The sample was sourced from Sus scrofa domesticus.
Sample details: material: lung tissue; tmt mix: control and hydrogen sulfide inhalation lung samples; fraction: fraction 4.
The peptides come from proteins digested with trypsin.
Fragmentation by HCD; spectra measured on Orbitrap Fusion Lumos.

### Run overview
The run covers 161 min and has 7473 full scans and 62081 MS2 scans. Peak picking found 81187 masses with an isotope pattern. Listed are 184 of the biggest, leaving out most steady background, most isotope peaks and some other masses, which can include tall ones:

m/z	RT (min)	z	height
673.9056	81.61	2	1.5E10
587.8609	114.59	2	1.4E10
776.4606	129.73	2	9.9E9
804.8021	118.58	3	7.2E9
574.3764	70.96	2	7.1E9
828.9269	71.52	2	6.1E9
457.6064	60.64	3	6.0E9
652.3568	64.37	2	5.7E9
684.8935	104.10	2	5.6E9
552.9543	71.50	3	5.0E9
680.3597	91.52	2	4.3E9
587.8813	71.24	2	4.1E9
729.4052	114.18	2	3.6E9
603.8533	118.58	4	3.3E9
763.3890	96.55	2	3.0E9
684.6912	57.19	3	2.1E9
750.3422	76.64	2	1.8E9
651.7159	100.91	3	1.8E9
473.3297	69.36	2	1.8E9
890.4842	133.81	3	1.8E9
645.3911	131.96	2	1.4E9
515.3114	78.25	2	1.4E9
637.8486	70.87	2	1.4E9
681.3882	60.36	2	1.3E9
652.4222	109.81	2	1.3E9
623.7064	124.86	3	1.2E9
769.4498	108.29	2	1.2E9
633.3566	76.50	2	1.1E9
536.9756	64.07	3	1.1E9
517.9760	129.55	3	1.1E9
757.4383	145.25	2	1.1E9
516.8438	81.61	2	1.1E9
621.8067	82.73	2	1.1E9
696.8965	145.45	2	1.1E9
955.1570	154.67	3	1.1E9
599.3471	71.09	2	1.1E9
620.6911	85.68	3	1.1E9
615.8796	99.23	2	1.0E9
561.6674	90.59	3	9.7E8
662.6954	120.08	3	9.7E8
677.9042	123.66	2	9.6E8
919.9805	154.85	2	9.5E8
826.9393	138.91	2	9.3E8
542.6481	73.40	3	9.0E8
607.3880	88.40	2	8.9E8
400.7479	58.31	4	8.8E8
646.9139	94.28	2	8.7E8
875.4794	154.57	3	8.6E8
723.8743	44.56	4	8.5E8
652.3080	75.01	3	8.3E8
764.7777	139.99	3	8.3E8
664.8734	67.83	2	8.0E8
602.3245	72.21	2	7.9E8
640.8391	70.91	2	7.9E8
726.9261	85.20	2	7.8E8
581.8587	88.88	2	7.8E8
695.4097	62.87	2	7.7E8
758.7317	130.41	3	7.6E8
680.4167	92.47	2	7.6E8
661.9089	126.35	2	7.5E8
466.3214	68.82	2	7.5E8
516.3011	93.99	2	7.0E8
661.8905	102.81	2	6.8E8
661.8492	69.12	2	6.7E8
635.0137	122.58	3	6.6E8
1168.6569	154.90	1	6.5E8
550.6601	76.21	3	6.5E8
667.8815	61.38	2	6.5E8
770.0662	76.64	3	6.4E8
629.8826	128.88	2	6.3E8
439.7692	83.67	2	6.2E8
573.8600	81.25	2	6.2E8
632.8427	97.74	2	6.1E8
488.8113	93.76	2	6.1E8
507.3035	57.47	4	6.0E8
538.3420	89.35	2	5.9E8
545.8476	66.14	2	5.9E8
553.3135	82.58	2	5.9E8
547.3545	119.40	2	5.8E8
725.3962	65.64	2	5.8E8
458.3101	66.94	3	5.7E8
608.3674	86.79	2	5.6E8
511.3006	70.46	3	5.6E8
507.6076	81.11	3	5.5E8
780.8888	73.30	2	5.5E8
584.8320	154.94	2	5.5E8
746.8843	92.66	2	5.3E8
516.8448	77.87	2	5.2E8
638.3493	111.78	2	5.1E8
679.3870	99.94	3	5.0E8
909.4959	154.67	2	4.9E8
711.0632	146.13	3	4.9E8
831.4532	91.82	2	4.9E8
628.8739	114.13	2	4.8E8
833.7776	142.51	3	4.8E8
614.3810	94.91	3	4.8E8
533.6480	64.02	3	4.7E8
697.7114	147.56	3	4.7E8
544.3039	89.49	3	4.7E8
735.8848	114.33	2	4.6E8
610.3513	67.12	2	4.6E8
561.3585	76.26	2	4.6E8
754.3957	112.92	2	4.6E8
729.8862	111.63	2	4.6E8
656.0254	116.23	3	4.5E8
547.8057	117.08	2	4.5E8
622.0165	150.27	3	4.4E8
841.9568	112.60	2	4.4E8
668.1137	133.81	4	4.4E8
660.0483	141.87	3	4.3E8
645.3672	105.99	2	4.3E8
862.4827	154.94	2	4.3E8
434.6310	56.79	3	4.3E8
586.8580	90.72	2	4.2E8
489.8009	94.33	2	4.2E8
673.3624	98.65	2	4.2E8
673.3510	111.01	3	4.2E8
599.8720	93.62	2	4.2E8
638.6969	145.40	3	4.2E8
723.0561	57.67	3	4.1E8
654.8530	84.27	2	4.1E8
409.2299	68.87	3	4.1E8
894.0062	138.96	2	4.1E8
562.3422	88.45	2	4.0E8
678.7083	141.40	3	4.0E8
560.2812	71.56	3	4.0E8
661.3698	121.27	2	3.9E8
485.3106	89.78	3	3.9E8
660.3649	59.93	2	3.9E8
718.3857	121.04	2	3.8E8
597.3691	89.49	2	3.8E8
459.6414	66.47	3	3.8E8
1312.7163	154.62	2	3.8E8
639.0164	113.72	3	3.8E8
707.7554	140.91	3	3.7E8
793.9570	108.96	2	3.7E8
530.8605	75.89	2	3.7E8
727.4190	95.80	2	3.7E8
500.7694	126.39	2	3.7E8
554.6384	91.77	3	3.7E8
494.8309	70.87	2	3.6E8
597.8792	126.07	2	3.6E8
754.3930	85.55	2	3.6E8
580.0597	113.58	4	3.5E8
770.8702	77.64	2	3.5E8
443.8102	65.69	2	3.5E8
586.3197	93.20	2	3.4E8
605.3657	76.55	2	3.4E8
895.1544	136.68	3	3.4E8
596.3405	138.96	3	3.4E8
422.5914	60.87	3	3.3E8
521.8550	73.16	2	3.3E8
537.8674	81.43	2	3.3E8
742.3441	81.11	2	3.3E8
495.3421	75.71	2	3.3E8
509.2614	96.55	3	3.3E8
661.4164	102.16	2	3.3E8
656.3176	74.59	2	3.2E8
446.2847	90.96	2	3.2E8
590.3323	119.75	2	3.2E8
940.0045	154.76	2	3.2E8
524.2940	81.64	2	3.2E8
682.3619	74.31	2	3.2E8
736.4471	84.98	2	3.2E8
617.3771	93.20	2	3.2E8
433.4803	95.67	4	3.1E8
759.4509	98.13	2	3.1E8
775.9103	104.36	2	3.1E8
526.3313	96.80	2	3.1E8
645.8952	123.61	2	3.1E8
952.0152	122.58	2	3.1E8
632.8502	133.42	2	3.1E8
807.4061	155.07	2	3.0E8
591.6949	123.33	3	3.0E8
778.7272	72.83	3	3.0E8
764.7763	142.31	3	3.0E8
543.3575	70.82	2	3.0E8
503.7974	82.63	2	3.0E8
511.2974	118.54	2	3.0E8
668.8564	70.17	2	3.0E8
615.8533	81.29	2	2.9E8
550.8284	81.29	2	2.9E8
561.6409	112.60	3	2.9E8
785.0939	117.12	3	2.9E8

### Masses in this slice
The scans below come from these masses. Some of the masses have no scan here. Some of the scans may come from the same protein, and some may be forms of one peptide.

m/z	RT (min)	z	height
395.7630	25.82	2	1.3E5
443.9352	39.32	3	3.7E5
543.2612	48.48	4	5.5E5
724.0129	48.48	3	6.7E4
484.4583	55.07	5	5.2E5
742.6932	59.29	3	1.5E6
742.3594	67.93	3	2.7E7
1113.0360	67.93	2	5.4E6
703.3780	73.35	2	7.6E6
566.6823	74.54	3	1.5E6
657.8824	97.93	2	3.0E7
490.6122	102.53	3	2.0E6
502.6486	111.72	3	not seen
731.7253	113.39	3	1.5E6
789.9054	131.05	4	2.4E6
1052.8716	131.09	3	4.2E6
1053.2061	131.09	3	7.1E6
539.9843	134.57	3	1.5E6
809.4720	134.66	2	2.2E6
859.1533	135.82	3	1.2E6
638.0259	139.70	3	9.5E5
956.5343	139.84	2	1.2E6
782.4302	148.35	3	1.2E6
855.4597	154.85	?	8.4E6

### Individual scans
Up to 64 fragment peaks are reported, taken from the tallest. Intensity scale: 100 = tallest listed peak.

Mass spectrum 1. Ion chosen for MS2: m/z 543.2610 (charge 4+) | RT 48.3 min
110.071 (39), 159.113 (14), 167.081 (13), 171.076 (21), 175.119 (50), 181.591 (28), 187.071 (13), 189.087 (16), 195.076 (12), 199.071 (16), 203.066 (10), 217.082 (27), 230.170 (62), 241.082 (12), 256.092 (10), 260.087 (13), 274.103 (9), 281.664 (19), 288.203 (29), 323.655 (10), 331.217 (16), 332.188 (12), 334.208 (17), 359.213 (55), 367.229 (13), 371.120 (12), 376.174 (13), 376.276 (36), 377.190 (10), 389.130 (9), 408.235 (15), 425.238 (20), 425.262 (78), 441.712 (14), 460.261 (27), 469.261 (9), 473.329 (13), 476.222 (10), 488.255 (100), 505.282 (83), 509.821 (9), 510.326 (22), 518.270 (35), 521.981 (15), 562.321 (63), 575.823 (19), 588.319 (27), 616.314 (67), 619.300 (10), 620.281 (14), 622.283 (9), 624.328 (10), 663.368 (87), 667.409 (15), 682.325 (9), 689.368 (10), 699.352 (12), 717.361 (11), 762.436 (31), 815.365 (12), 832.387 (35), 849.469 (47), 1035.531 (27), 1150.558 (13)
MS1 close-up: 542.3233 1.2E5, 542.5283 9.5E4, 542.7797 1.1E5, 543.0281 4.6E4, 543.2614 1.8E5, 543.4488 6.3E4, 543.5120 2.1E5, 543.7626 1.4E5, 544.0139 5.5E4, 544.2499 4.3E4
Assignment: (tmt)-EEQTDTSDGESVTHHIR
Probability: 0.99
Source protein: Guanine nucleotide-binding protein-like 1 (GNL1, A0A5G2QV73)
Interpreted peaks: [(110.071, "Imm-H"), (171.076, "TS-18 internal"), (175.119, "y1"), (187.071, "GE internal"), (189.087, "TS internal"), (199.071, "TD-18 internal"), (203.066, "SD internal"), (217.082, "TD internal"), (230.170, "intact tag"), (256.092, "GES-18 internal"), (260.087, "SDG internal"), (274.103, "GES internal"), (281.664, "y4(2+)"), (288.203, "y2"), (331.217, "a1"), (332.188, "y5(2+)"), (359.213, "b1"), (376.174, "THH internal"), (389.130, "SDGE internal"), (408.235, "y3-17"), (425.238, "y7(2+)"), (425.262, "y3"), (460.261, "a2"), (488.255, "b2"), (518.270, "y9(2+)"), (562.321, "y4"), (588.319, "a3"), (616.314, "b3"), (619.300, "y11(2+)"), (663.368, "y5"), (689.368, "a4"), (699.352, "b4-18"), (717.361, "b4"), (762.436, "y6"), (815.365, "b5-17"), (832.387, "b5"), (849.469, "y7"), (1035.531, "y9"), (1150.558, "y10")]

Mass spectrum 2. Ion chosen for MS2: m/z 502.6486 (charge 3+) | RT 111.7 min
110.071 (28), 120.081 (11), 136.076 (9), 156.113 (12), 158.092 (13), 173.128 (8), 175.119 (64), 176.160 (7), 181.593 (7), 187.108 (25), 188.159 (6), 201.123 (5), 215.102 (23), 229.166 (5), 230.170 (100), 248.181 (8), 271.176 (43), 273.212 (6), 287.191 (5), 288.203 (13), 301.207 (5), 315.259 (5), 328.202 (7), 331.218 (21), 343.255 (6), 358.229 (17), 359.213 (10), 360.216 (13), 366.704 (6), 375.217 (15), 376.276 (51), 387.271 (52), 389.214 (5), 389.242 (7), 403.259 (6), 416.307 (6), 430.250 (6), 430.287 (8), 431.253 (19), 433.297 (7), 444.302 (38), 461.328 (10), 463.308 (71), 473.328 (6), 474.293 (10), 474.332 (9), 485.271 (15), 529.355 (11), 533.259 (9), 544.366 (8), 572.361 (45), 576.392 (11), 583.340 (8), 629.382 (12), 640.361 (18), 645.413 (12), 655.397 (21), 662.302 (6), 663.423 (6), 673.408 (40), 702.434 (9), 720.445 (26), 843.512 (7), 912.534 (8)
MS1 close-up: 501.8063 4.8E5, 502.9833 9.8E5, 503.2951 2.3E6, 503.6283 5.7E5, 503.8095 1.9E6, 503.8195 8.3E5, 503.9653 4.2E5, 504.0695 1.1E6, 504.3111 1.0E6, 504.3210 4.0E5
Assignment: (tmt)-TIQTLGSLSK(tmt)
Probability: 0.99
Source protein: Ras GTPase-activating protein 3 (RASA3, A0A8D0ISI1)
Interpreted peaks: [(230.170, "intact tag"), (331.218, "b1"), (376.276, "y1"), (416.307, "a2"), (444.302, "b2"), (463.308, "y2"), (544.366, "a3"), (572.361, "b3"), (576.392, "y3"), (645.413, "y4-18"), (655.397, "b4-18"), (663.423, "y4"), (673.408, "b4"), (702.434, "y5-18"), (720.445, "y5"), (843.512, "b6"), (912.534, "b7-18")]

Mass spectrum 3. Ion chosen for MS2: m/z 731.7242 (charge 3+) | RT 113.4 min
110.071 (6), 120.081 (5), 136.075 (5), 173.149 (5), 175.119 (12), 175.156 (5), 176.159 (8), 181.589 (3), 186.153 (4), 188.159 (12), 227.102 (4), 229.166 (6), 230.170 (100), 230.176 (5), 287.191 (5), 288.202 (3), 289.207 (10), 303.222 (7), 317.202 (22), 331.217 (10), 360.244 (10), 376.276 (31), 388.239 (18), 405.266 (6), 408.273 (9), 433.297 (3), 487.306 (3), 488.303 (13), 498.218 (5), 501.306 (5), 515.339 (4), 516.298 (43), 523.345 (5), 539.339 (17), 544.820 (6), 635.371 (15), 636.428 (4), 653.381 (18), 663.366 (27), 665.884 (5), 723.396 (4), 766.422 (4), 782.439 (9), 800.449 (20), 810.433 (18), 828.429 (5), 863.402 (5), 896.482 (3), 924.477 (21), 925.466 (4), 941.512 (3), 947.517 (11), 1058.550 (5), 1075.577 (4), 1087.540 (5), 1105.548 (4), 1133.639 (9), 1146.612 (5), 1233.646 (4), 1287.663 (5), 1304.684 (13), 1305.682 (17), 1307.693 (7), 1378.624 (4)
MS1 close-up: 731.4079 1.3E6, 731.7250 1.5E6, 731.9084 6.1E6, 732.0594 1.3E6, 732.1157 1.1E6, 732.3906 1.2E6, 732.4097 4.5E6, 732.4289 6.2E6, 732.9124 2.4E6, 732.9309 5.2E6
Assignment: (tmt)-LK(tmt)DGESLESNMENLR
Probability: 0.90
Source protein: Ras GTPase-activating protein 3 (RASA3, A0A8D0ISI1)
Interpreted peaks: [(175.119, "y1"), (230.170, "intact tag"), (288.202, "y2"), (408.273, "b3(2+)"), (501.306, "b5(2+)"), (544.820, "b6(2+)"), (665.884, "b8(2+)"), (766.422, "b10(2+)"), (863.402, "y7"), (1378.624, "y12")]
Further peaks fit a co-eluting peptide: (tmt)-SAQFFNYK(tmt) (2+), giving y1 376.276, b2 388.239, b3 516.298, y2 539.339, y3 653.381, b4 663.366, y4 800.449, b5 810.433, b6 924.477, y5 947.517, y6 1075.577, b7 1087.540, y7 1146.612

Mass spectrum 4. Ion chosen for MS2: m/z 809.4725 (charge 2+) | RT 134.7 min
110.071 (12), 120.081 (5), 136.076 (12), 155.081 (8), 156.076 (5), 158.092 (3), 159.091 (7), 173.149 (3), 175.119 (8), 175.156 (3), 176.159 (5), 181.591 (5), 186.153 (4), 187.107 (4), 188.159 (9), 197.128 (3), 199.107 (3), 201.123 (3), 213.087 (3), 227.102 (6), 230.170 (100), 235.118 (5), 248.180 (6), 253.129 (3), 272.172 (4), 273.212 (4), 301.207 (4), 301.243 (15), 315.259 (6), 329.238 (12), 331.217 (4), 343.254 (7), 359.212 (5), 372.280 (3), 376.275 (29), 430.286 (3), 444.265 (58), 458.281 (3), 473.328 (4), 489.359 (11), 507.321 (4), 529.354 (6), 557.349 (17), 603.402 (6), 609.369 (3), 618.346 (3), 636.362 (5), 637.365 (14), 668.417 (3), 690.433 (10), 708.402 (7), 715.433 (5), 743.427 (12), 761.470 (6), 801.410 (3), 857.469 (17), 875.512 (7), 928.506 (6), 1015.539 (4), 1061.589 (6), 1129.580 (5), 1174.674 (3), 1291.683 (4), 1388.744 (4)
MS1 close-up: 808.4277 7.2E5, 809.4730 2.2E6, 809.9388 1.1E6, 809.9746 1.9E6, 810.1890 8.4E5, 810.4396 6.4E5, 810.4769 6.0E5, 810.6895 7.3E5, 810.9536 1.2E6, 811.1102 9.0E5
Assignment: (tmt)-VDLWNASNLK(tmt)
Probability: 0.99
Source protein: Ras GTPase-activating protein 3 (RASA3, A0A8D0ISI1)
Interpreted peaks: [(159.091, "Imm-W"), (230.170, "intact tag"), (301.243, "a1"), (329.238, "b1"), (376.275, "y1"), (444.265, "b2"), (489.359, "y2"), (529.354, "a3"), (557.349, "b3"), (603.402, "y3"), (690.433, "y4"), (715.433, "a4"), (743.427, "b4"), (761.470, "y5"), (857.469, "b5"), (875.512, "y6"), (928.506, "b6"), (1015.539, "b7"), (1061.589, "y7"), (1129.580, "b8"), (1174.674, "y8")]

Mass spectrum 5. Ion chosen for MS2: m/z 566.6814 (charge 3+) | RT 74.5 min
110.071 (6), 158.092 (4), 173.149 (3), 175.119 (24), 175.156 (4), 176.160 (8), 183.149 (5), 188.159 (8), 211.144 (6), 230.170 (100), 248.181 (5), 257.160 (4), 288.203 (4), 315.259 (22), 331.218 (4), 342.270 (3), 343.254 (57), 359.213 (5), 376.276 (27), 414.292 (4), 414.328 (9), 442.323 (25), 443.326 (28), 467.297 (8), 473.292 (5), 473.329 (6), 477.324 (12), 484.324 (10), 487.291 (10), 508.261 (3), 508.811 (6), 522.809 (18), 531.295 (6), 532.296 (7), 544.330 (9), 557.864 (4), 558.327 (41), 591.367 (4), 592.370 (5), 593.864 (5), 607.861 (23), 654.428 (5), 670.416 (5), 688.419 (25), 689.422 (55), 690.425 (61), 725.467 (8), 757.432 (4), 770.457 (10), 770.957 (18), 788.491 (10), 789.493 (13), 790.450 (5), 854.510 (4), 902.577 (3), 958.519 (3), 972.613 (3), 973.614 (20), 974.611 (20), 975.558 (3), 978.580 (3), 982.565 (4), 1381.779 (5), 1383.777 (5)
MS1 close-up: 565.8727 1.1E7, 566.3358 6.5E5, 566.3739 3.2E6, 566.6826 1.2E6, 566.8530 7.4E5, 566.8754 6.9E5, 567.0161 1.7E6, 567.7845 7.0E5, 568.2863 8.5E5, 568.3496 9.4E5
Assignment: (tmt)-EK(tmt)QEAAVPLVR
Probability: 0.99
Source protein: Ras GTPase-activating protein 3 (RASA3, A0A8D0ISI1)
Interpreted peaks: [(158.092, "y1-17"), (175.119, "y1"), (230.170, "intact tag"), (257.160, "y2-17"), (331.218, "a1"), (359.213, "b1"), (467.297, "y4-17"), (484.324, "y4"), (487.291, "b4(2+)"), (522.809, "b5(2+)"), (558.327, "b6(2+)"), (607.861, "b7(2+)"), (654.428, "y6"), (670.416, "y10(2+)"), (725.467, "y7"), (854.510, "y8"), (982.565, "y9")]

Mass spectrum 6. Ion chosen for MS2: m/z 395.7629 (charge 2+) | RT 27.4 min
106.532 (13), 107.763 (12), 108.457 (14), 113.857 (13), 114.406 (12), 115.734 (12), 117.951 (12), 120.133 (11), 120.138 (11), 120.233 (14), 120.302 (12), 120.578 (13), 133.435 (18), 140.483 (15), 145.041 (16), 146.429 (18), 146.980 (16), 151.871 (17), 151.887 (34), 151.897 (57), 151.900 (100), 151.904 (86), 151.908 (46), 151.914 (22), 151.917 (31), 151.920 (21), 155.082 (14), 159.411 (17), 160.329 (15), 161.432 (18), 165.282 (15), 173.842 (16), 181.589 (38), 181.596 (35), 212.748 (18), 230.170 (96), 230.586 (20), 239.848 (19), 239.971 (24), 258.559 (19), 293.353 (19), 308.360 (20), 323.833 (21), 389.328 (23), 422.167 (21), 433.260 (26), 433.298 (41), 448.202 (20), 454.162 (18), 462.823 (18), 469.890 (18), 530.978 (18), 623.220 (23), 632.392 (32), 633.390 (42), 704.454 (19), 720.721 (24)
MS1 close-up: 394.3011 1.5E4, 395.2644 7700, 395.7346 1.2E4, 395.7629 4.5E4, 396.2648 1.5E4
Assignment: unassigned

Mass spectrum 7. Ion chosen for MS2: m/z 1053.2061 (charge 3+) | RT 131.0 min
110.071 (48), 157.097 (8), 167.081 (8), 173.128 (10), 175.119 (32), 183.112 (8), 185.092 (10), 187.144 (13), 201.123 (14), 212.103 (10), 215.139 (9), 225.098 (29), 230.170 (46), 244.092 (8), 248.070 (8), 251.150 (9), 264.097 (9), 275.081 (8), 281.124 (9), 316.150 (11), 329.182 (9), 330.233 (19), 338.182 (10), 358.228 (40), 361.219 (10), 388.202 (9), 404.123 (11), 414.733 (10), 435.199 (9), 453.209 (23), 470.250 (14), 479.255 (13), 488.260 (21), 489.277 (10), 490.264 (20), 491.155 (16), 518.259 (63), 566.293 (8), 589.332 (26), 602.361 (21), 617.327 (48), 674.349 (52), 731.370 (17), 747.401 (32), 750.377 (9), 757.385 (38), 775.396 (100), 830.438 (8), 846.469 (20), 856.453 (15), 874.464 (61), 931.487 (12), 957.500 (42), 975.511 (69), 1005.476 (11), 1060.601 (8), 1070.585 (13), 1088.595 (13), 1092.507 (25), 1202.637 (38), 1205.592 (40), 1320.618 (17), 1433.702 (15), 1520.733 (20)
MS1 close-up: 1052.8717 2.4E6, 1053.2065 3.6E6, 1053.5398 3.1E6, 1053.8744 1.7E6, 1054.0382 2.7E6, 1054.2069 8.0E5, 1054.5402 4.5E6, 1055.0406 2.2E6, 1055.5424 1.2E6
Assignment: (tmt)-QC(cam)VGTVTLNPSIHSLDISC(cam)NEIQSVR via the M+1 peak
Probability: 0.99
Source protein: Antibacterial protein PR-39 (PR39, P80054)
Interpreted peaks: [(110.071, "Imm-H"), (157.097, "VG internal"), (167.081, "PS-18 internal"), (173.128, "TV-28 internal"), (175.119, "y1"), (183.112, "TV-18 internal"), (185.092, "PS internal"), (187.144, "TL-28 internal"), (201.123, "TV internal"), (212.103, "NP internal"), (215.139, "TL internal"), (225.098, "HS internal"), (230.170, "intact tag"), (244.092, "NE internal"), (248.070, "SC(cam) internal"), (251.150, "IH internal"), (275.081, "C(cam)N internal"), (316.150, "SLD internal"), (329.182, "TLN internal"), (330.233, "a1"), (338.182, "SIH internal"), (358.228, "b1"), (361.219, "y3"), (404.123, "C(cam)NE internal"), (453.209, "HSLD internal"), (489.277, "y4"), (490.264, "a2"), (491.155, "SC(cam)NE internal"), (518.259, "b2"), (589.332, "a3"), (602.361, "y5"), (617.327, "b3"), (674.349, "b4"), (747.401, "a5"), (757.385, "b5-18"), (775.396, "b5"), (846.469, "a6"), (856.453, "b6-18"), (874.464, "b6"), (957.500, "b7-18"), (975.511, "b7"), (1005.476, "y8"), (1060.601, "a8"), (1070.585, "b8-18"), (1088.595, "b8"), (1092.507, "y9"), (1202.637, "b9"), (1205.592, "y10"), (1320.618, "y11"), (1433.702, "y12"), (1520.733, "y13")]

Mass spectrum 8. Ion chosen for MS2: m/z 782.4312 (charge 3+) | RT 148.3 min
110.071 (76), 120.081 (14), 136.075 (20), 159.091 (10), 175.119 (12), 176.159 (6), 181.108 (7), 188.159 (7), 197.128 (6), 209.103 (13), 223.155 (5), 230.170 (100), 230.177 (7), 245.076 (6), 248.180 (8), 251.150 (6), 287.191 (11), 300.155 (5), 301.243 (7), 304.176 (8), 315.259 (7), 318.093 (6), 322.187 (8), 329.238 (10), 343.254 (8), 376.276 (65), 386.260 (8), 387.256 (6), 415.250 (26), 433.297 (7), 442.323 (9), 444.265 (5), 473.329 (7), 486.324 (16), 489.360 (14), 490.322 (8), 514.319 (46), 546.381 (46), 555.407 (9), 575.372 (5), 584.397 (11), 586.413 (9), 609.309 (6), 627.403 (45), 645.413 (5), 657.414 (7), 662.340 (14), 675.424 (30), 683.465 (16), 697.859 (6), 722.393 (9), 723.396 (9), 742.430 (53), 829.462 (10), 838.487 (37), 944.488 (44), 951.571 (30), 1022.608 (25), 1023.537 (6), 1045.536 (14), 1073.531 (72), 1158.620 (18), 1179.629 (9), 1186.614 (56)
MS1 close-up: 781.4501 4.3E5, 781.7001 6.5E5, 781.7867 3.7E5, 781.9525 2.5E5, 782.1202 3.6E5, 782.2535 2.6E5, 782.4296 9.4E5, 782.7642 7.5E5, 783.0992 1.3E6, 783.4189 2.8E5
Assignment: (tmt)-GQVLN(deam)SDELHALYEGLK(tmt)
Probability: 0.99
Source protein: Pyridoxal kinase (PDXK, O46560)
Interpreted peaks: [(110.071, "Imm-H"), (136.075, "Imm-Y"), (181.108, "HA-28 internal"), (209.103, "HA internal"), (223.155, "LH-28 internal"), (230.170, "intact tag"), (245.076, "DE internal"), (251.150, "LH internal"), (287.191, "b1"), (300.155, "EGL internal"), (318.093, "N(deam)SD internal"), (322.187, "LHA internal"), (376.276, "y1"), (387.256, "a2"), (415.250, "b2"), (486.324, "a3"), (489.360, "y2"), (514.319, "b3"), (546.381, "y3"), (627.403, "b4"), (657.414, "y4-18"), (662.340, "b10(2+)"), (675.424, "y4"), (697.859, "b11(2+)"), (742.430, "b5"), (829.462, "b6"), (838.487, "y5"), (944.488, "b7"), (951.571, "y6"), (1022.608, "y7"), (1045.536, "a8"), (1073.531, "b8"), (1158.620, "a9"), (1186.614, "b9")]

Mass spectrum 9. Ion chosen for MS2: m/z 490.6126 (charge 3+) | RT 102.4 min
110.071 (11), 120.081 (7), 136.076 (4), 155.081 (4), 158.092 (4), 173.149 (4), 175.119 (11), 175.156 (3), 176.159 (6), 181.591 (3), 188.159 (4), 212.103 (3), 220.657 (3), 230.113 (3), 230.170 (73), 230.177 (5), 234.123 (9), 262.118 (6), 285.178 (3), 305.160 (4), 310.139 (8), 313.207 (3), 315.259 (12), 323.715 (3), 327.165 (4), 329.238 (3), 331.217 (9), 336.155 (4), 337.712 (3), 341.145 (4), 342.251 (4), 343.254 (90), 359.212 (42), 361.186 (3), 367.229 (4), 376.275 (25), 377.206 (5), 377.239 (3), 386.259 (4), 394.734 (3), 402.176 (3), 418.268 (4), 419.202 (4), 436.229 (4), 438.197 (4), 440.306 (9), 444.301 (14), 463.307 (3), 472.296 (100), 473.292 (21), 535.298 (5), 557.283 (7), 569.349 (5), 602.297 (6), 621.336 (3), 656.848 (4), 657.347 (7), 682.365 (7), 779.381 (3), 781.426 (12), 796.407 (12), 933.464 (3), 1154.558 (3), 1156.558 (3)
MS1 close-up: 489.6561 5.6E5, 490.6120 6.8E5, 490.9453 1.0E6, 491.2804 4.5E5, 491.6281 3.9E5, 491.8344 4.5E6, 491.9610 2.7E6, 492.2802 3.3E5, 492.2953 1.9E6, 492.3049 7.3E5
Assignment: (tmt)-LPPHNFVNFR
Probability: 0.99
Source protein: Rho GTPase-activating protein 17 (ARHGAP17, A0A8D1FJK6)
Interpreted peaks: [(110.071, "Imm-H"), (120.081, "Imm-F"), (158.092, "y1-17"), (175.119, "y1"), (230.170, "intact tag"), (305.160, "y2-17"), (315.259, "a1"), (337.712, "b4(2+)"), (343.254, "b1"), (361.186, "NFV internal"), (394.734, "b5(2+)"), (419.202, "y3-17"), (436.229, "y3"), (440.306, "b2"), (535.298, "y4"), (682.365, "y5"), (779.381, "y6-17"), (796.407, "y6"), (933.464, "y7")]

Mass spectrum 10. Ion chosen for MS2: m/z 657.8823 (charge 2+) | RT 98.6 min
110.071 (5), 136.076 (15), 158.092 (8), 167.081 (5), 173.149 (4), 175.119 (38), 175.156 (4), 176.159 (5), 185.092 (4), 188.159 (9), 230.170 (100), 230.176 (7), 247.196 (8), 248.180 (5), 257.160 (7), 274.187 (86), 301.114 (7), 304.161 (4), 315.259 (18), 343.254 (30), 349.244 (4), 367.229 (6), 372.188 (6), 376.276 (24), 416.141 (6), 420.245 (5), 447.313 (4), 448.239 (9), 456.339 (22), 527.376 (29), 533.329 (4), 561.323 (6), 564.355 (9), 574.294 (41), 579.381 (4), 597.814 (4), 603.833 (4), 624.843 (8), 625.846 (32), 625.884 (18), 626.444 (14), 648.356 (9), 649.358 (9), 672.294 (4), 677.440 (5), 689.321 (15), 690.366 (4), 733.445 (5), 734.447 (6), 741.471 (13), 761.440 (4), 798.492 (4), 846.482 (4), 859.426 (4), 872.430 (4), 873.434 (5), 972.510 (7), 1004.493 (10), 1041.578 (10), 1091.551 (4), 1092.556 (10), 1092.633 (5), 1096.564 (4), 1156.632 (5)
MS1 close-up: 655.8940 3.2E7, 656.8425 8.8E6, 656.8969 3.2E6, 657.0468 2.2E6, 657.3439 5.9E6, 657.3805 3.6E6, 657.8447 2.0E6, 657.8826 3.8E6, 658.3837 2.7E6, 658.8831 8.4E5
Assignment: (tmt)-ILAVN(deam)GQDVR
Probability: 0.99
Source protein: Protein scribble homolog (A0A4X1UR63)
Interpreted peaks: [(158.092, "y1-17"), (175.119, "y1"), (230.170, "intact tag"), (257.160, "y2-17"), (274.187, "y2"), (301.114, "N(deam)GQ internal"), (315.259, "a1"), (343.254, "b1"), (372.188, "y3-17"), (416.141, "N(deam)GQD internal"), (456.339, "b2"), (527.376, "b3"), (574.294, "y5"), (626.444, "b4"), (672.294, "y6-17"), (689.321, "y6"), (741.471, "b5"), (798.492, "b6"), (859.426, "y8"), (972.510, "y9"), (1041.578, "b8")]

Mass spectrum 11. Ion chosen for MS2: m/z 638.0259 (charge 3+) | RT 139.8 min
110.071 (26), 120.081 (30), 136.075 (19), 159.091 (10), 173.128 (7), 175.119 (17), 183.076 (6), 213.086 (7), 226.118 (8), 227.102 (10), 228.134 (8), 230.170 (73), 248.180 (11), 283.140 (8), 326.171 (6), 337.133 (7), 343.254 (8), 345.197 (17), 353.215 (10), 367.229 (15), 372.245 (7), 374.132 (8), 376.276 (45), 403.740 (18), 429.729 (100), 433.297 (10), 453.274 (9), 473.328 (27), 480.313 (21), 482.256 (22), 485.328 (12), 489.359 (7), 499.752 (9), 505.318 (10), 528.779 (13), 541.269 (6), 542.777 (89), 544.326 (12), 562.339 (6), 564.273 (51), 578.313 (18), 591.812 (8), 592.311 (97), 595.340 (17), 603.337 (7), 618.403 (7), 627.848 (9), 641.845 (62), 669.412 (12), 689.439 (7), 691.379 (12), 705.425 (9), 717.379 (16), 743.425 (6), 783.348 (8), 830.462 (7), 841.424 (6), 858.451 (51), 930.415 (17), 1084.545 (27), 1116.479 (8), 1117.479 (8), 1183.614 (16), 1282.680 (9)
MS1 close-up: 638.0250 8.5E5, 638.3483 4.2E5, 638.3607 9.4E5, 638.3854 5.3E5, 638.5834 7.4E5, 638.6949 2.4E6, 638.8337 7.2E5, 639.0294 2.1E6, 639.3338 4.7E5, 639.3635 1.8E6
Assignment: (tmt)-RDIEDPEVVVQATVL
Probability: 0.90
Source protein: Pyridoxal kinase (PDXK, O46560)
Interpreted peaks: [(230.170, "intact tag"), (326.171, "PEV internal"), (429.729, "b5(2+)"), (542.777, "b7(2+)"), (592.311, "b8(2+)"), (641.845, "b9(2+)"), (691.379, "b10(2+)"), (743.425, "b4"), (841.424, "b5-17"), (858.451, "b5"), (1084.545, "b7"), (1183.614, "b8"), (1282.680, "b9")]

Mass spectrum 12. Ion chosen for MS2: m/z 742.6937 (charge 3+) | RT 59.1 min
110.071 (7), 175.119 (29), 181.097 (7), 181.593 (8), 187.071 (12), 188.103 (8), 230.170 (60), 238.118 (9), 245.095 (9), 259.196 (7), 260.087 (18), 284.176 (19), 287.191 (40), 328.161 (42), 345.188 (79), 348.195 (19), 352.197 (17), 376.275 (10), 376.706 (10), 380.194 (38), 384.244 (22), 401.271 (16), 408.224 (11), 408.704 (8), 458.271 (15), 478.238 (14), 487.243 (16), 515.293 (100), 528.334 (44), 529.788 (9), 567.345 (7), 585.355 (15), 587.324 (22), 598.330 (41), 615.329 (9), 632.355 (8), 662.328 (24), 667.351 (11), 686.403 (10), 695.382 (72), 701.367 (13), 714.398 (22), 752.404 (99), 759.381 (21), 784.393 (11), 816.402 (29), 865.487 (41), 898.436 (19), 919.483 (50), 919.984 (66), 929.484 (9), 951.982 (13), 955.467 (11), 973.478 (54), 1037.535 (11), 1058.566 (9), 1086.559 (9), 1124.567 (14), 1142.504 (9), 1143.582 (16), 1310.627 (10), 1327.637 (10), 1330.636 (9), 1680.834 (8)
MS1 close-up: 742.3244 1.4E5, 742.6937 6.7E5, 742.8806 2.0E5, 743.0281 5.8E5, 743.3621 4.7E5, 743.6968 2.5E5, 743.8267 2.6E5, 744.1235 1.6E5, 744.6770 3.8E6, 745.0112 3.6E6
Assignment: (tmt)-GPGPHTQTGGRC(cam)GM(ox)GGAAGVR
Probability: 0.30
Interpreted peaks: [(110.071, "Imm-H"), (175.119, "y1"), (230.170, "intact tag"), (259.196, "a1"), (287.191, "b1"), (384.244, "b2"), (587.324, "y7")]

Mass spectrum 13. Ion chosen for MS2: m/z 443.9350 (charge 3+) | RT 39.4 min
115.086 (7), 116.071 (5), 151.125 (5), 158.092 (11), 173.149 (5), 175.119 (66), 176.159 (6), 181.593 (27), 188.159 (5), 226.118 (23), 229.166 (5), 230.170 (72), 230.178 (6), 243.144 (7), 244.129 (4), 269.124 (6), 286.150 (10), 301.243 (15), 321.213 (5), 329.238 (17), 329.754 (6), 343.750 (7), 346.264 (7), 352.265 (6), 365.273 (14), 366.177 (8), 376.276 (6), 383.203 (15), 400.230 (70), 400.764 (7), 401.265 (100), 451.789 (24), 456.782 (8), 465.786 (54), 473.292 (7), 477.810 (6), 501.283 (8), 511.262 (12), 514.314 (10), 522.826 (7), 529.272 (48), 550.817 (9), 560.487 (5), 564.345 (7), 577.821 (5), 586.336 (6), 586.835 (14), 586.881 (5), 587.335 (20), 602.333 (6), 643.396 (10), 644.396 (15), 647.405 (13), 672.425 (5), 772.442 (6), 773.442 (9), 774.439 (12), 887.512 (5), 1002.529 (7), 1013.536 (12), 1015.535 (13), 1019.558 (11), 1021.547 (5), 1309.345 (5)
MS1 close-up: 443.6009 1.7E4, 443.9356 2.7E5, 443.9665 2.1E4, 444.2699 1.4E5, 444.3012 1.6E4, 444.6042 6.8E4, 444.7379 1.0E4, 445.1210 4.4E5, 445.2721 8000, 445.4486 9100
Assignment: (tmt)-VK(tmt)DEPQR
Probability: 0.99
Source protein: Non-histone chromosomal protein HMG-17 (HMGN2, P80272)
Interpreted peaks: [(158.092, "y1-17"), (175.119, "y1"), (226.118, "PQ internal"), (230.170, "intact tag"), (286.150, "y2-17"), (301.243, "a1"), (329.238, "b1"), (343.750, "b2(2+)"), (383.203, "y3-17"), (400.230, "y3"), (401.265, "b3(2+)"), (456.782, "b4-18(2+)"), (465.786, "b4(2+)"), (473.292, "K(tmt)D internal"), (501.283, "y6(2+)"), (511.262, "y4-18"), (514.314, "b5(2+)"), (529.272, "y4"), (602.333, "K(tmt)DE internal")]

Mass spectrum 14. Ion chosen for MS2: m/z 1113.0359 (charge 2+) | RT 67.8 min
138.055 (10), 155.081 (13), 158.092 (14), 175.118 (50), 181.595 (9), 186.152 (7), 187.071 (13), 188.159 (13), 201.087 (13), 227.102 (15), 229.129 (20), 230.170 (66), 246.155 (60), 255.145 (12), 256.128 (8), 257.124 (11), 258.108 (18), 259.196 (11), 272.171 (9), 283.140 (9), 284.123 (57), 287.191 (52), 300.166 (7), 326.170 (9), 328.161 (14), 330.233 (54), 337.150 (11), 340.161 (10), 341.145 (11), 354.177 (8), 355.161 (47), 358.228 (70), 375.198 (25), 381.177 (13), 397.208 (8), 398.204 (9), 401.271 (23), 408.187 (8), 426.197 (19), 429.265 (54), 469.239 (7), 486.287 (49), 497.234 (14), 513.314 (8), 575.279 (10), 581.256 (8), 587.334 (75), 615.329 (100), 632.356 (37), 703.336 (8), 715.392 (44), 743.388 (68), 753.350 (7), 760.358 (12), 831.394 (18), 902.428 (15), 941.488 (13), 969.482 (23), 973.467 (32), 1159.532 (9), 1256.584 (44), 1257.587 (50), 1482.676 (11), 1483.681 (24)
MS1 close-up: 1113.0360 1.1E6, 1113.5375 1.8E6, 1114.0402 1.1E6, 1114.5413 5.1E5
Assignment: (tmt)-GAAGEQPEPGEAAAGGAAEEAR
Probability: 0.99
Source protein: Golgi resident protein GCP60 (A0A8D1CQZ1)
Interpreted peaks: [(155.081, "PG internal"), (158.092, "y1-17"), (175.118, "y1"), (187.071, "GE internal"), (201.087, "EA internal"), (227.102, "PE internal"), (229.129, "y2-17"), (230.170, "intact tag"), (246.155, "y2"), (257.124, "AAGG internal"), (258.108, "EQ internal"), (259.196, "a1"), (284.123, "EPG internal"), (287.191, "b1"), (330.233, "a2"), (337.150, "EQP-18 internal"), (355.161, "EQP internal"), (358.228, "b2"), (375.198, "y3"), (381.177, "PEPG internal"), (401.271, "a3"), (426.197, "PGEAA internal"), (429.265, "b3"), (486.287, "b4"), (497.234, "PGEAAA internal"), (575.279, "y5"), (581.256, "PEPGEA internal"), (587.334, "a5"), (615.329, "b5"), (703.336, "y7"), (715.392, "a6"), (743.388, "b6"), (760.358, "y8"), (831.394, "y9"), (902.428, "y10"), (941.488, "a8"), (969.482, "b8"), (973.467, "y11"), (1159.532, "y13"), (1256.584, "y14"), (1257.587, "y14 M+1"), (1482.676, "y16")]

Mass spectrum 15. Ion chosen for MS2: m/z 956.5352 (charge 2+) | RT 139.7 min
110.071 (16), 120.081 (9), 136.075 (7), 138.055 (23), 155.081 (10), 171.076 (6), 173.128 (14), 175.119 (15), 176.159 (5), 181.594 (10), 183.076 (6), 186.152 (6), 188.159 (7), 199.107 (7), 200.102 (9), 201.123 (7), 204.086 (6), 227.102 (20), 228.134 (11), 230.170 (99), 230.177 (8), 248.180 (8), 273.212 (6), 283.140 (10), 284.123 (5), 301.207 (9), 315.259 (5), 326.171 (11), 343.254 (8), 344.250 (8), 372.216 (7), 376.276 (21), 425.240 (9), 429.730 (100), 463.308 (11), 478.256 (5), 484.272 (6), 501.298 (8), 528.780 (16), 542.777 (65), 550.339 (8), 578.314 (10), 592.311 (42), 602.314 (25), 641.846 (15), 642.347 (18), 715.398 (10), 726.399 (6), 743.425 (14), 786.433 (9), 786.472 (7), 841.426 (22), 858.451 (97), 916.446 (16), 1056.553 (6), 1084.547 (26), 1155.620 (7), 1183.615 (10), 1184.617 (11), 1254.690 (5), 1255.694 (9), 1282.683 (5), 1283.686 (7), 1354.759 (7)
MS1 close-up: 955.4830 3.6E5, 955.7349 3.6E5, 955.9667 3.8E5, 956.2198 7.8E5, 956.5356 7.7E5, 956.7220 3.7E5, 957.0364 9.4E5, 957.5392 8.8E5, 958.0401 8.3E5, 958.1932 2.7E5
The same neutral mass as scan 11, at another charge and at about the same time. The peaks in common include that scan's b4, b5, b7, b7(2+), b8, b8(2+), b9 and b9(2+).
Assignment: (tmt)-RDIEDPEVVVQATVL
Probability: 0.90
Source protein: Pyridoxal kinase (PDXK, O46560)
Interpreted peaks: [(230.170, "intact tag"), (326.171, "PEV internal"), (425.240, "PEVV internal"), (484.272, "b2-17"), (501.298, "b2"), (542.777, "b7(2+)"), (592.311, "b8(2+)"), (641.846, "b9(2+)"), (642.347, "b9(2+) M+1"), (726.399, "b4-17"), (743.425, "b4"), (841.426, "b5-17"), (858.451, "b5"), (1056.553, "a7"), (1084.547, "b7"), (1155.620, "a8"), (1183.615, "b8"), (1184.617, "b8 M+1"), (1254.690, "a9"), (1282.683, "b9"), (1283.686, "b9 M+1")]

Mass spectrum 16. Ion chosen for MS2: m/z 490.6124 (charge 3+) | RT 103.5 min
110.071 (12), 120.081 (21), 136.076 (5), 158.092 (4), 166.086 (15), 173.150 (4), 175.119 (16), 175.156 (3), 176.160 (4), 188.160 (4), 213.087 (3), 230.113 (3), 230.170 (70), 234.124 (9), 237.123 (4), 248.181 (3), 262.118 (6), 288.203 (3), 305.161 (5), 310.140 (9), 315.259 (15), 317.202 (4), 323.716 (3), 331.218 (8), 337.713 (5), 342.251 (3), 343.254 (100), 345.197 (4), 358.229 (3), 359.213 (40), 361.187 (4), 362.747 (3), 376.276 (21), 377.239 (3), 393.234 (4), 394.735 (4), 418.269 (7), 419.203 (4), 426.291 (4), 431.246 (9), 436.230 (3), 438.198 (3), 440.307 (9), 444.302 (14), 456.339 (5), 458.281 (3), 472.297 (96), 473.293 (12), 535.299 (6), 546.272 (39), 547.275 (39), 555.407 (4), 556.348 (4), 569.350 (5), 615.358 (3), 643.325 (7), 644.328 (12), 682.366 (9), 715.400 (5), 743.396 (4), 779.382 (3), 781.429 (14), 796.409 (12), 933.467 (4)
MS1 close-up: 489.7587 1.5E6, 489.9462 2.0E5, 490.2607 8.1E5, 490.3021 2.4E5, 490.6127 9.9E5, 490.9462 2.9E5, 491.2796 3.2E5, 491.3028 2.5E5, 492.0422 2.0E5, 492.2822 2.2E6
The same precursor as scan 9. Recurring here: that scan's b4(2+), b5(2+), y1, y3, y4, y5, y6 and y7.
Assignment: (tmt)-LPPHNFVNFR
Probability: 0.99
Source protein: Rho GTPase-activating protein 17 (ARHGAP17, A0A8D1FJK6)
Interpreted peaks: [(110.071, "Imm-H"), (120.081, "Imm-F"), (158.092, "y1-17"), (175.119, "y1"), (230.170, "intact tag"), (305.161, "y2-17"), (315.259, "a1"), (337.713, "b4(2+)"), (343.254, "b1"), (361.187, "NFV internal"), (394.735, "b5(2+)"), (419.203, "y3-17"), (436.230, "y3"), (440.307, "b2"), (535.299, "y4"), (682.366, "y5"), (779.382, "y6-17"), (796.409, "y6"), (933.467, "y7")]

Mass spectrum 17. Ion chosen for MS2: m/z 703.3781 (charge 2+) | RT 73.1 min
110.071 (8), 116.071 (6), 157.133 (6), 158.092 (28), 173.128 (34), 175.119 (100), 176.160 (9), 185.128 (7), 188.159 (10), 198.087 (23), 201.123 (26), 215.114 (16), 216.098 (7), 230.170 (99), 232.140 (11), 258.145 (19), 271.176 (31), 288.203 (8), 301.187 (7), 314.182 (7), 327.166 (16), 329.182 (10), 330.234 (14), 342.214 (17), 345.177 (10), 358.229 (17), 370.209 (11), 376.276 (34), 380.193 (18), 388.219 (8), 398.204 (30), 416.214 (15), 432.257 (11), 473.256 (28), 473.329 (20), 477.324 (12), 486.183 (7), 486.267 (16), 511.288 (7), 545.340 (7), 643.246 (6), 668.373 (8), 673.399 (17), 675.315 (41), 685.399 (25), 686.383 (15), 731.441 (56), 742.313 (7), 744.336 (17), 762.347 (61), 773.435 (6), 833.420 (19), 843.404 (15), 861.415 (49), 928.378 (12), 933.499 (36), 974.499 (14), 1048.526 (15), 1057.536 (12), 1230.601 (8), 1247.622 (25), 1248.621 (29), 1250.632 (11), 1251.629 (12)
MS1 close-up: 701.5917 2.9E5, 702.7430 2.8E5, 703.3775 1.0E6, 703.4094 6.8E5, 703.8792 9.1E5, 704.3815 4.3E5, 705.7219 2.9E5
Assignment: (tmt)-QDSDSVITVGR
Probability: 0.99
Source protein: Golgi resident protein GCP60 (A0A8D1CQZ1)
Interpreted peaks: [(158.092, "y1-17"), (173.128, "TV-28 internal"), (175.119, "y1"), (201.123, "TV internal"), (215.114, "y2-17"), (230.170, "intact tag"), (232.140, "y2"), (258.145, "TVG internal"), (314.182, "y3-17"), (330.234, "a1"), (358.229, "b1"), (432.257, "y4"), (473.256, "b2"), (545.340, "y5"), (675.315, "b4"), (731.441, "y7"), (744.336, "b5-18"), (762.347, "b5"), (833.420, "a6"), (843.404, "b6-18"), (861.415, "b6"), (933.499, "y9"), (974.499, "b7"), (1048.526, "y10"), (1057.536, "b8-18")]

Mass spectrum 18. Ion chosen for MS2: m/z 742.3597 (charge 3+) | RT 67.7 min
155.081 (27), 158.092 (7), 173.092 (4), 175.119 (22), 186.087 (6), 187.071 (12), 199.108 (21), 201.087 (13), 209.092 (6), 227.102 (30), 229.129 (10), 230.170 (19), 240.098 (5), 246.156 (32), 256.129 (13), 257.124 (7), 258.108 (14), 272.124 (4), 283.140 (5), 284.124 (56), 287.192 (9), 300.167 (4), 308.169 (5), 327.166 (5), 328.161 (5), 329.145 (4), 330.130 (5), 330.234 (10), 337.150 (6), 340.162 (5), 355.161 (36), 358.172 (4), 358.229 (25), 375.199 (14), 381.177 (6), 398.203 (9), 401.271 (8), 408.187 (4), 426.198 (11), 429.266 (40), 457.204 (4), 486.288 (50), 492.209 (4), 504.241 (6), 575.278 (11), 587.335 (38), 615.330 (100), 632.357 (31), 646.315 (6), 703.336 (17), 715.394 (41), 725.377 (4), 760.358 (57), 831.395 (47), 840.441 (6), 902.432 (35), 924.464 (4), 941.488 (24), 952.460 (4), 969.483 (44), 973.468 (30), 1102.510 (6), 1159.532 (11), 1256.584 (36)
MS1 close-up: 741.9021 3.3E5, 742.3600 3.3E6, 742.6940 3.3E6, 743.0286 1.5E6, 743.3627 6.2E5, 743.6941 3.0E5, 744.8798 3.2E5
The same neutral mass as scan 14, in a different charge state and at about the same time. The peaks in common include scan 14's y5, y7, y8, y9, y10, y11, y13 and y14.
Assignment: (tmt)-GAAGEQPEPGEAAAGGAAEEAR
Probability: 0.99
Source protein: Golgi resident protein GCP60 (A0A8D1CQZ1)
Interpreted peaks: [(155.081, "PG internal"), (158.092, "y1-17"), (173.092, "EA-28 internal"), (175.119, "y1"), (186.087, "AGG internal"), (187.071, "GE internal"), (199.108, "PE-28 internal"), (201.087, "EA internal"), (209.092, "PE-18 internal"), (227.102, "PE internal"), (229.129, "y2-17"), (230.170, "intact tag"), (240.098, "EQ-18 internal"), (246.156, "y2"), (257.124, "AAGG internal"), (258.108, "EQ internal"), (272.124, "EAA internal"), (284.124, "EPG internal"), (287.192, "b1"), (329.145, "AAGE internal"), (330.130, "AEE internal"), (330.234, "a2"), (337.150, "EQP-18 internal"), (355.161, "EQP internal"), (358.172, "y3-17"), (358.229, "b2"), (375.199, "y3"), (381.177, "PEPG internal"), (401.271, "a3"), (426.198, "PGEAA internal"), (429.266, "b3"), (486.288, "b4"), (504.241, "y4"), (575.278, "y5"), (587.335, "a5"), (615.330, "b5"), (646.315, "y6"), (703.336, "y7"), (725.377, "b6-18"), (760.358, "y8"), (831.395, "y9"), (840.441, "b7"), (902.432, "y10"), (941.488, "a8"), (952.460, "b8-17"), (969.483, "b8"), (973.468, "y11"), (1102.510, "y12"), (1159.532, "y13"), (1256.584, "y14")]

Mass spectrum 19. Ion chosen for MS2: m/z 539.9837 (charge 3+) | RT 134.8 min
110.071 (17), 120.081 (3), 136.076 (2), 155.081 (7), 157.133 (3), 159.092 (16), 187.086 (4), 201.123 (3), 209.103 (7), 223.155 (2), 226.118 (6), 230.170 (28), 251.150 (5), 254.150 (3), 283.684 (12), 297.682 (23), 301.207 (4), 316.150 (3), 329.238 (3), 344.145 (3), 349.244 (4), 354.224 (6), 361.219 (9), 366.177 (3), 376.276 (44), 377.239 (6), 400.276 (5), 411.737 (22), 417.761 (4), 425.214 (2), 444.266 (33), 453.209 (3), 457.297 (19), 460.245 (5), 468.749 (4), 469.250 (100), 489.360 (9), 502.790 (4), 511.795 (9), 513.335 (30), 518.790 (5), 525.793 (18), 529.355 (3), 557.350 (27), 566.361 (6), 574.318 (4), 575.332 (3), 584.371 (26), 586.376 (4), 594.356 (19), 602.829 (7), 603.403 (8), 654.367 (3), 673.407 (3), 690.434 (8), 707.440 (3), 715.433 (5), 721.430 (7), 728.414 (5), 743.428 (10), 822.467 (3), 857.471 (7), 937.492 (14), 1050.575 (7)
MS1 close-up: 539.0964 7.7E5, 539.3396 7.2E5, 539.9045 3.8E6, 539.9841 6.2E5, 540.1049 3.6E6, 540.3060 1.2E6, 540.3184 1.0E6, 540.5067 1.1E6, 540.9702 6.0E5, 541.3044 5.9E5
Same neutral mass as scan 4, at another charge and at about the same time. The peaks in common include that scan's b2, b3, b4, b5, y1, y2, y3 and y4.
Assignment: (tmt)-VDLWNASNLK(tmt)
Probability: 0.99
Source protein: Ras GTPase-activating protein 3 (RASA3, A0A8D0ISI1)
Interpreted peaks: [(159.092, "Imm-W"), (230.170, "intact tag"), (329.238, "b1"), (376.276, "y1"), (444.266, "b2"), (489.360, "y2"), (529.355, "a3"), (557.350, "b3"), (586.376, "y3-17"), (603.403, "y3"), (673.407, "y4-17"), (690.434, "y4"), (715.433, "a4"), (743.428, "b4"), (857.471, "b5")]
Further peaks fit a co-eluting peptide: (tmt)-AVGHLDDLPGALSALSDLHAHK(tmt) (5+), giving b2 400.276, b3 457.297, y2 513.335, y3 584.371, b4 594.356, b5 707.440, y4 721.430, b6 822.467, b7 937.492, b8 1050.575

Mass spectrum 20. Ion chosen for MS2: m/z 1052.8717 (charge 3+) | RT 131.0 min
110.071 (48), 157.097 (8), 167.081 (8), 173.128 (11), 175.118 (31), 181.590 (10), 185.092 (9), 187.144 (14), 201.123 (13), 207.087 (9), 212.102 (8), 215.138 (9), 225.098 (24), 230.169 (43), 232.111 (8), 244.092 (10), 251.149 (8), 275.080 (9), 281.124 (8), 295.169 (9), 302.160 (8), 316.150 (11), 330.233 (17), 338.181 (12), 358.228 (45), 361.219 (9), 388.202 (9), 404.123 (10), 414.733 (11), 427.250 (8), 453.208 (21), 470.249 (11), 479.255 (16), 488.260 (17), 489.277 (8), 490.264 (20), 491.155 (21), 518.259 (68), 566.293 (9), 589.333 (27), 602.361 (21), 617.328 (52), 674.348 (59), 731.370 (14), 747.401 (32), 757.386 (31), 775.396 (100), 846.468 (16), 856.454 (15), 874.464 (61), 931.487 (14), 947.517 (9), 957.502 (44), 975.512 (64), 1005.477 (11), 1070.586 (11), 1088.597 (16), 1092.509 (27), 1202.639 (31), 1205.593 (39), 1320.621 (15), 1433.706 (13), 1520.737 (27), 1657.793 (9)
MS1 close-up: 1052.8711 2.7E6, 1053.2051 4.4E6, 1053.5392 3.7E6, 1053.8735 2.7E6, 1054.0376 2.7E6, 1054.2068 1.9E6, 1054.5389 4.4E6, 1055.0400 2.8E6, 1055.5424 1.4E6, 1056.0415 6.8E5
Assignment: (tmt)-QC(cam)VGTVTLNPSIHSLDISC(cam)NEIQSVR
Probability: 0.99
Source protein: Antibacterial protein PR-39 (PR39, P80054)
Interpreted peaks: [(110.071, "Imm-H"), (157.097, "VG internal"), (167.081, "PS-18 internal"), (173.128, "TV-28 internal"), (175.118, "y1"), (185.092, "PS internal"), (187.144, "TL-28 internal"), (201.123, "TV internal"), (207.087, "HS-18 internal"), (212.102, "NP internal"), (215.138, "TL internal"), (225.098, "HS internal"), (230.169, "intact tag"), (244.092, "NE internal"), (251.149, "IH internal"), (275.080, "C(cam)N internal"), (316.150, "SLD internal"), (330.233, "a1"), (338.181, "SIH internal"), (358.228, "b1"), (361.219, "y3"), (404.123, "C(cam)NE internal"), (453.208, "HSLD internal"), (489.277, "y4"), (490.264, "a2"), (491.155, "SC(cam)NE internal"), (518.259, "b2"), (589.333, "a3"), (602.361, "y5"), (617.328, "b3"), (674.348, "b4"), (747.401, "a5"), (757.386, "b5-18"), (775.396, "b5"), (846.468, "a6"), (856.454, "b6-18"), (874.464, "b6"), (947.517, "a7"), (957.502, "b7-18"), (975.512, "b7"), (1005.477, "y8"), (1070.586, "b8-18"), (1088.597, "b8"), (1092.509, "y9"), (1202.639, "b9"), (1205.593, "y10"), (1320.621, "y11"), (1433.706, "y12"), (1520.737, "y13"), (1657.793, "y14")]

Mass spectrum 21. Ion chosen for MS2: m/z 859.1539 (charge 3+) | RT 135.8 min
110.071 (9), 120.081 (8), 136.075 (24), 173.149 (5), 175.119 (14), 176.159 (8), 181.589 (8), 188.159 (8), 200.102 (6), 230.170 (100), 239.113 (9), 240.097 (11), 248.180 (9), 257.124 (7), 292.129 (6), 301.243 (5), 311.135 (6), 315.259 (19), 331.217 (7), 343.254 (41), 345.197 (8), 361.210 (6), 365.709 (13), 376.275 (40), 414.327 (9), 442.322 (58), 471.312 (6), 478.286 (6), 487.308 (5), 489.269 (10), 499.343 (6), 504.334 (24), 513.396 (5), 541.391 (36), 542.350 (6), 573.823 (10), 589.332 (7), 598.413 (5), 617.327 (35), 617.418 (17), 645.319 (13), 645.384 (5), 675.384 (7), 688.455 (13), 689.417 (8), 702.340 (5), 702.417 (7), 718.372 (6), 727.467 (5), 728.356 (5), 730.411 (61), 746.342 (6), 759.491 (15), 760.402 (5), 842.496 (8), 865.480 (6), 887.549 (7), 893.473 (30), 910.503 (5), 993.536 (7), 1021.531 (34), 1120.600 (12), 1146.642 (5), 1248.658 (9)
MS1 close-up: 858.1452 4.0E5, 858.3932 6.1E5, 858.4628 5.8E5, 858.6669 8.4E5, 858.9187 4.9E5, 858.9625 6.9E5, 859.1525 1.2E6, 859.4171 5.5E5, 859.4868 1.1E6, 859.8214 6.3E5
Assignment: (tmt)-MQQLYQVQLAQQQAALQK(tmt)
Probability: 0.99
Source protein: Golgi resident protein GCP60 (A0A8D1CQZ1)
Interpreted peaks: [(136.075, "Imm-Y"), (230.170, "intact tag"), (361.210, "b1"), (376.275, "y1"), (487.308, "y2-17"), (489.269, "b2"), (504.334, "y2"), (589.332, "a3"), (617.327, "b3"), (617.418, "y3"), (688.455, "y4"), (702.417, "a4"), (730.411, "b4"), (759.491, "y5"), (865.480, "a5"), (887.549, "y6"), (893.473, "b5"), (993.536, "a6"), (1021.531, "b6"), (1120.600, "b7"), (1248.658, "b8")]

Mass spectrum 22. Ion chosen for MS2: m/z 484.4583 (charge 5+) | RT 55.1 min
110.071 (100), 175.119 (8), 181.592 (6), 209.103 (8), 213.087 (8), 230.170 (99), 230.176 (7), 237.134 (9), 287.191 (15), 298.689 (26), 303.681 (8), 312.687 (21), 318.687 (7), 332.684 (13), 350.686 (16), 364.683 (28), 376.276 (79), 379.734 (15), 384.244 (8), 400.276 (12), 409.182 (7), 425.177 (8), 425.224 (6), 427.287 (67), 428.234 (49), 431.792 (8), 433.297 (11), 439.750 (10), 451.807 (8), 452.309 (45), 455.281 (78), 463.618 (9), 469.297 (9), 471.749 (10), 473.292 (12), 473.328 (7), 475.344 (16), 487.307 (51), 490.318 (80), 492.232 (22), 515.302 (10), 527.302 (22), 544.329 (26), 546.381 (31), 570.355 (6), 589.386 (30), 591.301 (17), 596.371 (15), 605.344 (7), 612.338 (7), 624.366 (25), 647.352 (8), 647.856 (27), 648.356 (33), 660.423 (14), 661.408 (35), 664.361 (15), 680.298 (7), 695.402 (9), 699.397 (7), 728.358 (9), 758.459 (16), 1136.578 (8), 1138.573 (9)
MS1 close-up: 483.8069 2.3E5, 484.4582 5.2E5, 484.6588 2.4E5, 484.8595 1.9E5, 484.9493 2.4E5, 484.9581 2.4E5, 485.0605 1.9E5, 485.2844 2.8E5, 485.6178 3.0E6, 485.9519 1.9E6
Assignment: (tmt)-M(ox)DVHITPGTHASEHAVNK(tmt)
Probability: 0.90
Source protein: Cytosolic iron-sulfur assembly component 2B (CIAO2B, A0A4X1UL58)
Interpreted peaks: [(110.071, "Imm-H"), (230.170, "intact tag"), (364.683, "b4(2+)"), (376.276, "y1"), (425.177, "HASE internal"), (428.234, "b2-64"), (471.749, "b6(2+)"), (473.292, "y2-17"), (490.318, "y2"), (492.232, "b2"), (527.302, "b3-64"), (589.386, "y3"), (591.301, "b3"), (660.423, "y4"), (664.361, "b4-64"), (728.358, "b4")]

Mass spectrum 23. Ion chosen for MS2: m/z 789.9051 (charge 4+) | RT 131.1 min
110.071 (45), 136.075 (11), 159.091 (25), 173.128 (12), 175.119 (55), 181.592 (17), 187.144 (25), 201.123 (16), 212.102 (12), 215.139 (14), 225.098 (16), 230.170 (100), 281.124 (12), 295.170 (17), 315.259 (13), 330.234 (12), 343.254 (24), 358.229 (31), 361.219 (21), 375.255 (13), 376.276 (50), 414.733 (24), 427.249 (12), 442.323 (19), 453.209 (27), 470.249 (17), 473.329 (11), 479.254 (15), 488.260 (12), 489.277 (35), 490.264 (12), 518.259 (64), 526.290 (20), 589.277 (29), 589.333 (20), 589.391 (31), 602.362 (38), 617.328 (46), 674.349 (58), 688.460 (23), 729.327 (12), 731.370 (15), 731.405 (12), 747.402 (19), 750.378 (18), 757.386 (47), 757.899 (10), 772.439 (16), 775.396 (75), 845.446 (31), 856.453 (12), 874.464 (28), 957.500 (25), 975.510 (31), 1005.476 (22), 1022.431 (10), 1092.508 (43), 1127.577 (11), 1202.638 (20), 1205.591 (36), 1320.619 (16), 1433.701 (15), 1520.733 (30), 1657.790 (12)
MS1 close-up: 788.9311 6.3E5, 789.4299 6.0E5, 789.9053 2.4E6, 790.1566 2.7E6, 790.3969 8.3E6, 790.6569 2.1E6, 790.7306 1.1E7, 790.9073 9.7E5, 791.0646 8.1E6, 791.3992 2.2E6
The same neutral mass as scan 20, at another charge and at about the same time. The peaks in common include scan 20's y5, y8, y9, y10, y11, y12, y13 and y14.
Assignment: (tmt)-QC(cam)VGTVTLNPSIHSLDISC(cam)NEIQSVR
Probability: 0.99
Source protein: Antibacterial protein PR-39 (PR39, P80054)
Interpreted peaks: [(110.071, "Imm-H"), (173.128, "TV-28 internal"), (175.119, "y1"), (187.144, "TL-28 internal"), (201.123, "TV internal"), (212.102, "NP internal"), (215.139, "TL internal"), (225.098, "HS internal"), (230.170, "intact tag"), (330.234, "a1"), (358.229, "b1"), (361.219, "y3"), (453.209, "HSLD internal"), (489.277, "y4"), (490.264, "a2"), (518.259, "b2"), (589.333, "a3"), (602.362, "y5"), (617.328, "b3"), (674.349, "b4"), (731.405, "y6"), (747.402, "a5"), (757.386, "b5-18"), (775.396, "b5"), (845.446, "y7"), (856.453, "b6-18"), (874.464, "b6"), (957.500, "b7-18"), (975.510, "b7"), (1005.476, "y8"), (1092.508, "y9"), (1202.638, "b9"), (1205.591, "y10"), (1320.619, "y11"), (1433.701, "y12"), (1520.733, "y13"), (1657.790, "y14")]

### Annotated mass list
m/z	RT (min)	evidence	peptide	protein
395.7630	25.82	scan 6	unassigned	-
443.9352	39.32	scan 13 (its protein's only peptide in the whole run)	(tmt)-VK(tmt)DEPQR	HMGN2 (rests on one peptide)
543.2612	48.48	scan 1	(tmt)-EEQTDTSDGESVTHHIR	GNL1
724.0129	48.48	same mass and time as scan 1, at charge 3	(tmt)-EEQTDTSDGESVTHHIR	GNL1
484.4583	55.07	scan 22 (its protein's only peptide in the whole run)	(tmt)-M(ox)DVHITPGTHASEHAVNK(tmt)	CIAO2B (rests on one peptide)
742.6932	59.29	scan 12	(tmt)-GPGPHTQTGGRC(cam)GM(ox)GGAAGVR (only a guess)	-
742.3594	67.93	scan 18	(tmt)-GAAGEQPEPGEAAAGGAAEEAR	Golgi resident protein GCP60 (A0A8D1CQZ1)
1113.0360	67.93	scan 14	(tmt)-GAAGEQPEPGEAAAGGAAEEAR	Golgi resident protein GCP60 (A0A8D1CQZ1)
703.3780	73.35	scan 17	(tmt)-QDSDSVITVGR	Golgi resident protein GCP60 (A0A8D1CQZ1)
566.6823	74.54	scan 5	(tmt)-EK(tmt)QEAAVPLVR	RASA3
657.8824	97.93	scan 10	(tmt)-ILAVN(deam)GQDVR	Protein scribble homolog (A0A4X1UR63)
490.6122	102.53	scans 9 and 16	(tmt)-LPPHNFVNFR	ARHGAP17
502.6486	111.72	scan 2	(tmt)-TIQTLGSLSK(tmt)	RASA3
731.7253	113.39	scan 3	(tmt)-LK(tmt)DGESLESNMENLR	RASA3
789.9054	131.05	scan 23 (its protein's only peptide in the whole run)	(tmt)-QC(cam)VGTVTLNPSIHSLDISC(cam)NEIQSVR	PR39 (rests on one peptide)
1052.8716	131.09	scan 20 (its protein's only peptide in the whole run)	(tmt)-QC(cam)VGTVTLNPSIHSLDISC(cam)NEIQSVR	PR39 (rests on one peptide)
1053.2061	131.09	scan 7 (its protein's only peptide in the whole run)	(tmt)-QC(cam)VGTVTLNPSIHSLDISC(cam)NEIQSVR via the M+1 peak	PR39 (rests on one peptide)
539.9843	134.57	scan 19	(tmt)-VDLWNASNLK(tmt)	RASA3
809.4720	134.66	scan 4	(tmt)-VDLWNASNLK(tmt)	RASA3
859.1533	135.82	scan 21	(tmt)-MQQLYQVQLAQQQAALQK(tmt)	Golgi resident protein GCP60 (A0A8D1CQZ1)
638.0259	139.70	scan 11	(tmt)-RDIEDPEVVVQATVL	PDXK
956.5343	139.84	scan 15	(tmt)-RDIEDPEVVVQATVL	PDXK
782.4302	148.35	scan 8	(tmt)-GQVLN(deam)SDELHALYEGLK(tmt)	PDXK
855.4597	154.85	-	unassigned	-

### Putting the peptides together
- Scans 2, 3, 4, 5 and 19: 4 peptides of Ras GTPase-activating protein 3 (RASA3, A0A8D0ISI1). These scans cover residues 228-237, 441-451, 528-542 and 629-638 of its 945 residues.
- Scans 8, 11 and 15: 2 peptides of Pyridoxal kinase (PDXK, O46560). These scans cover residues 64-80 and 308-322 of its 322 residues.
- Scans 14, 17, 18 and 21: 3 peptides of Golgi resident protein GCP60 (A0A8D1CQZ1). These scans cover residues 52-73, 289-306 and 389-399 of its 528 residues.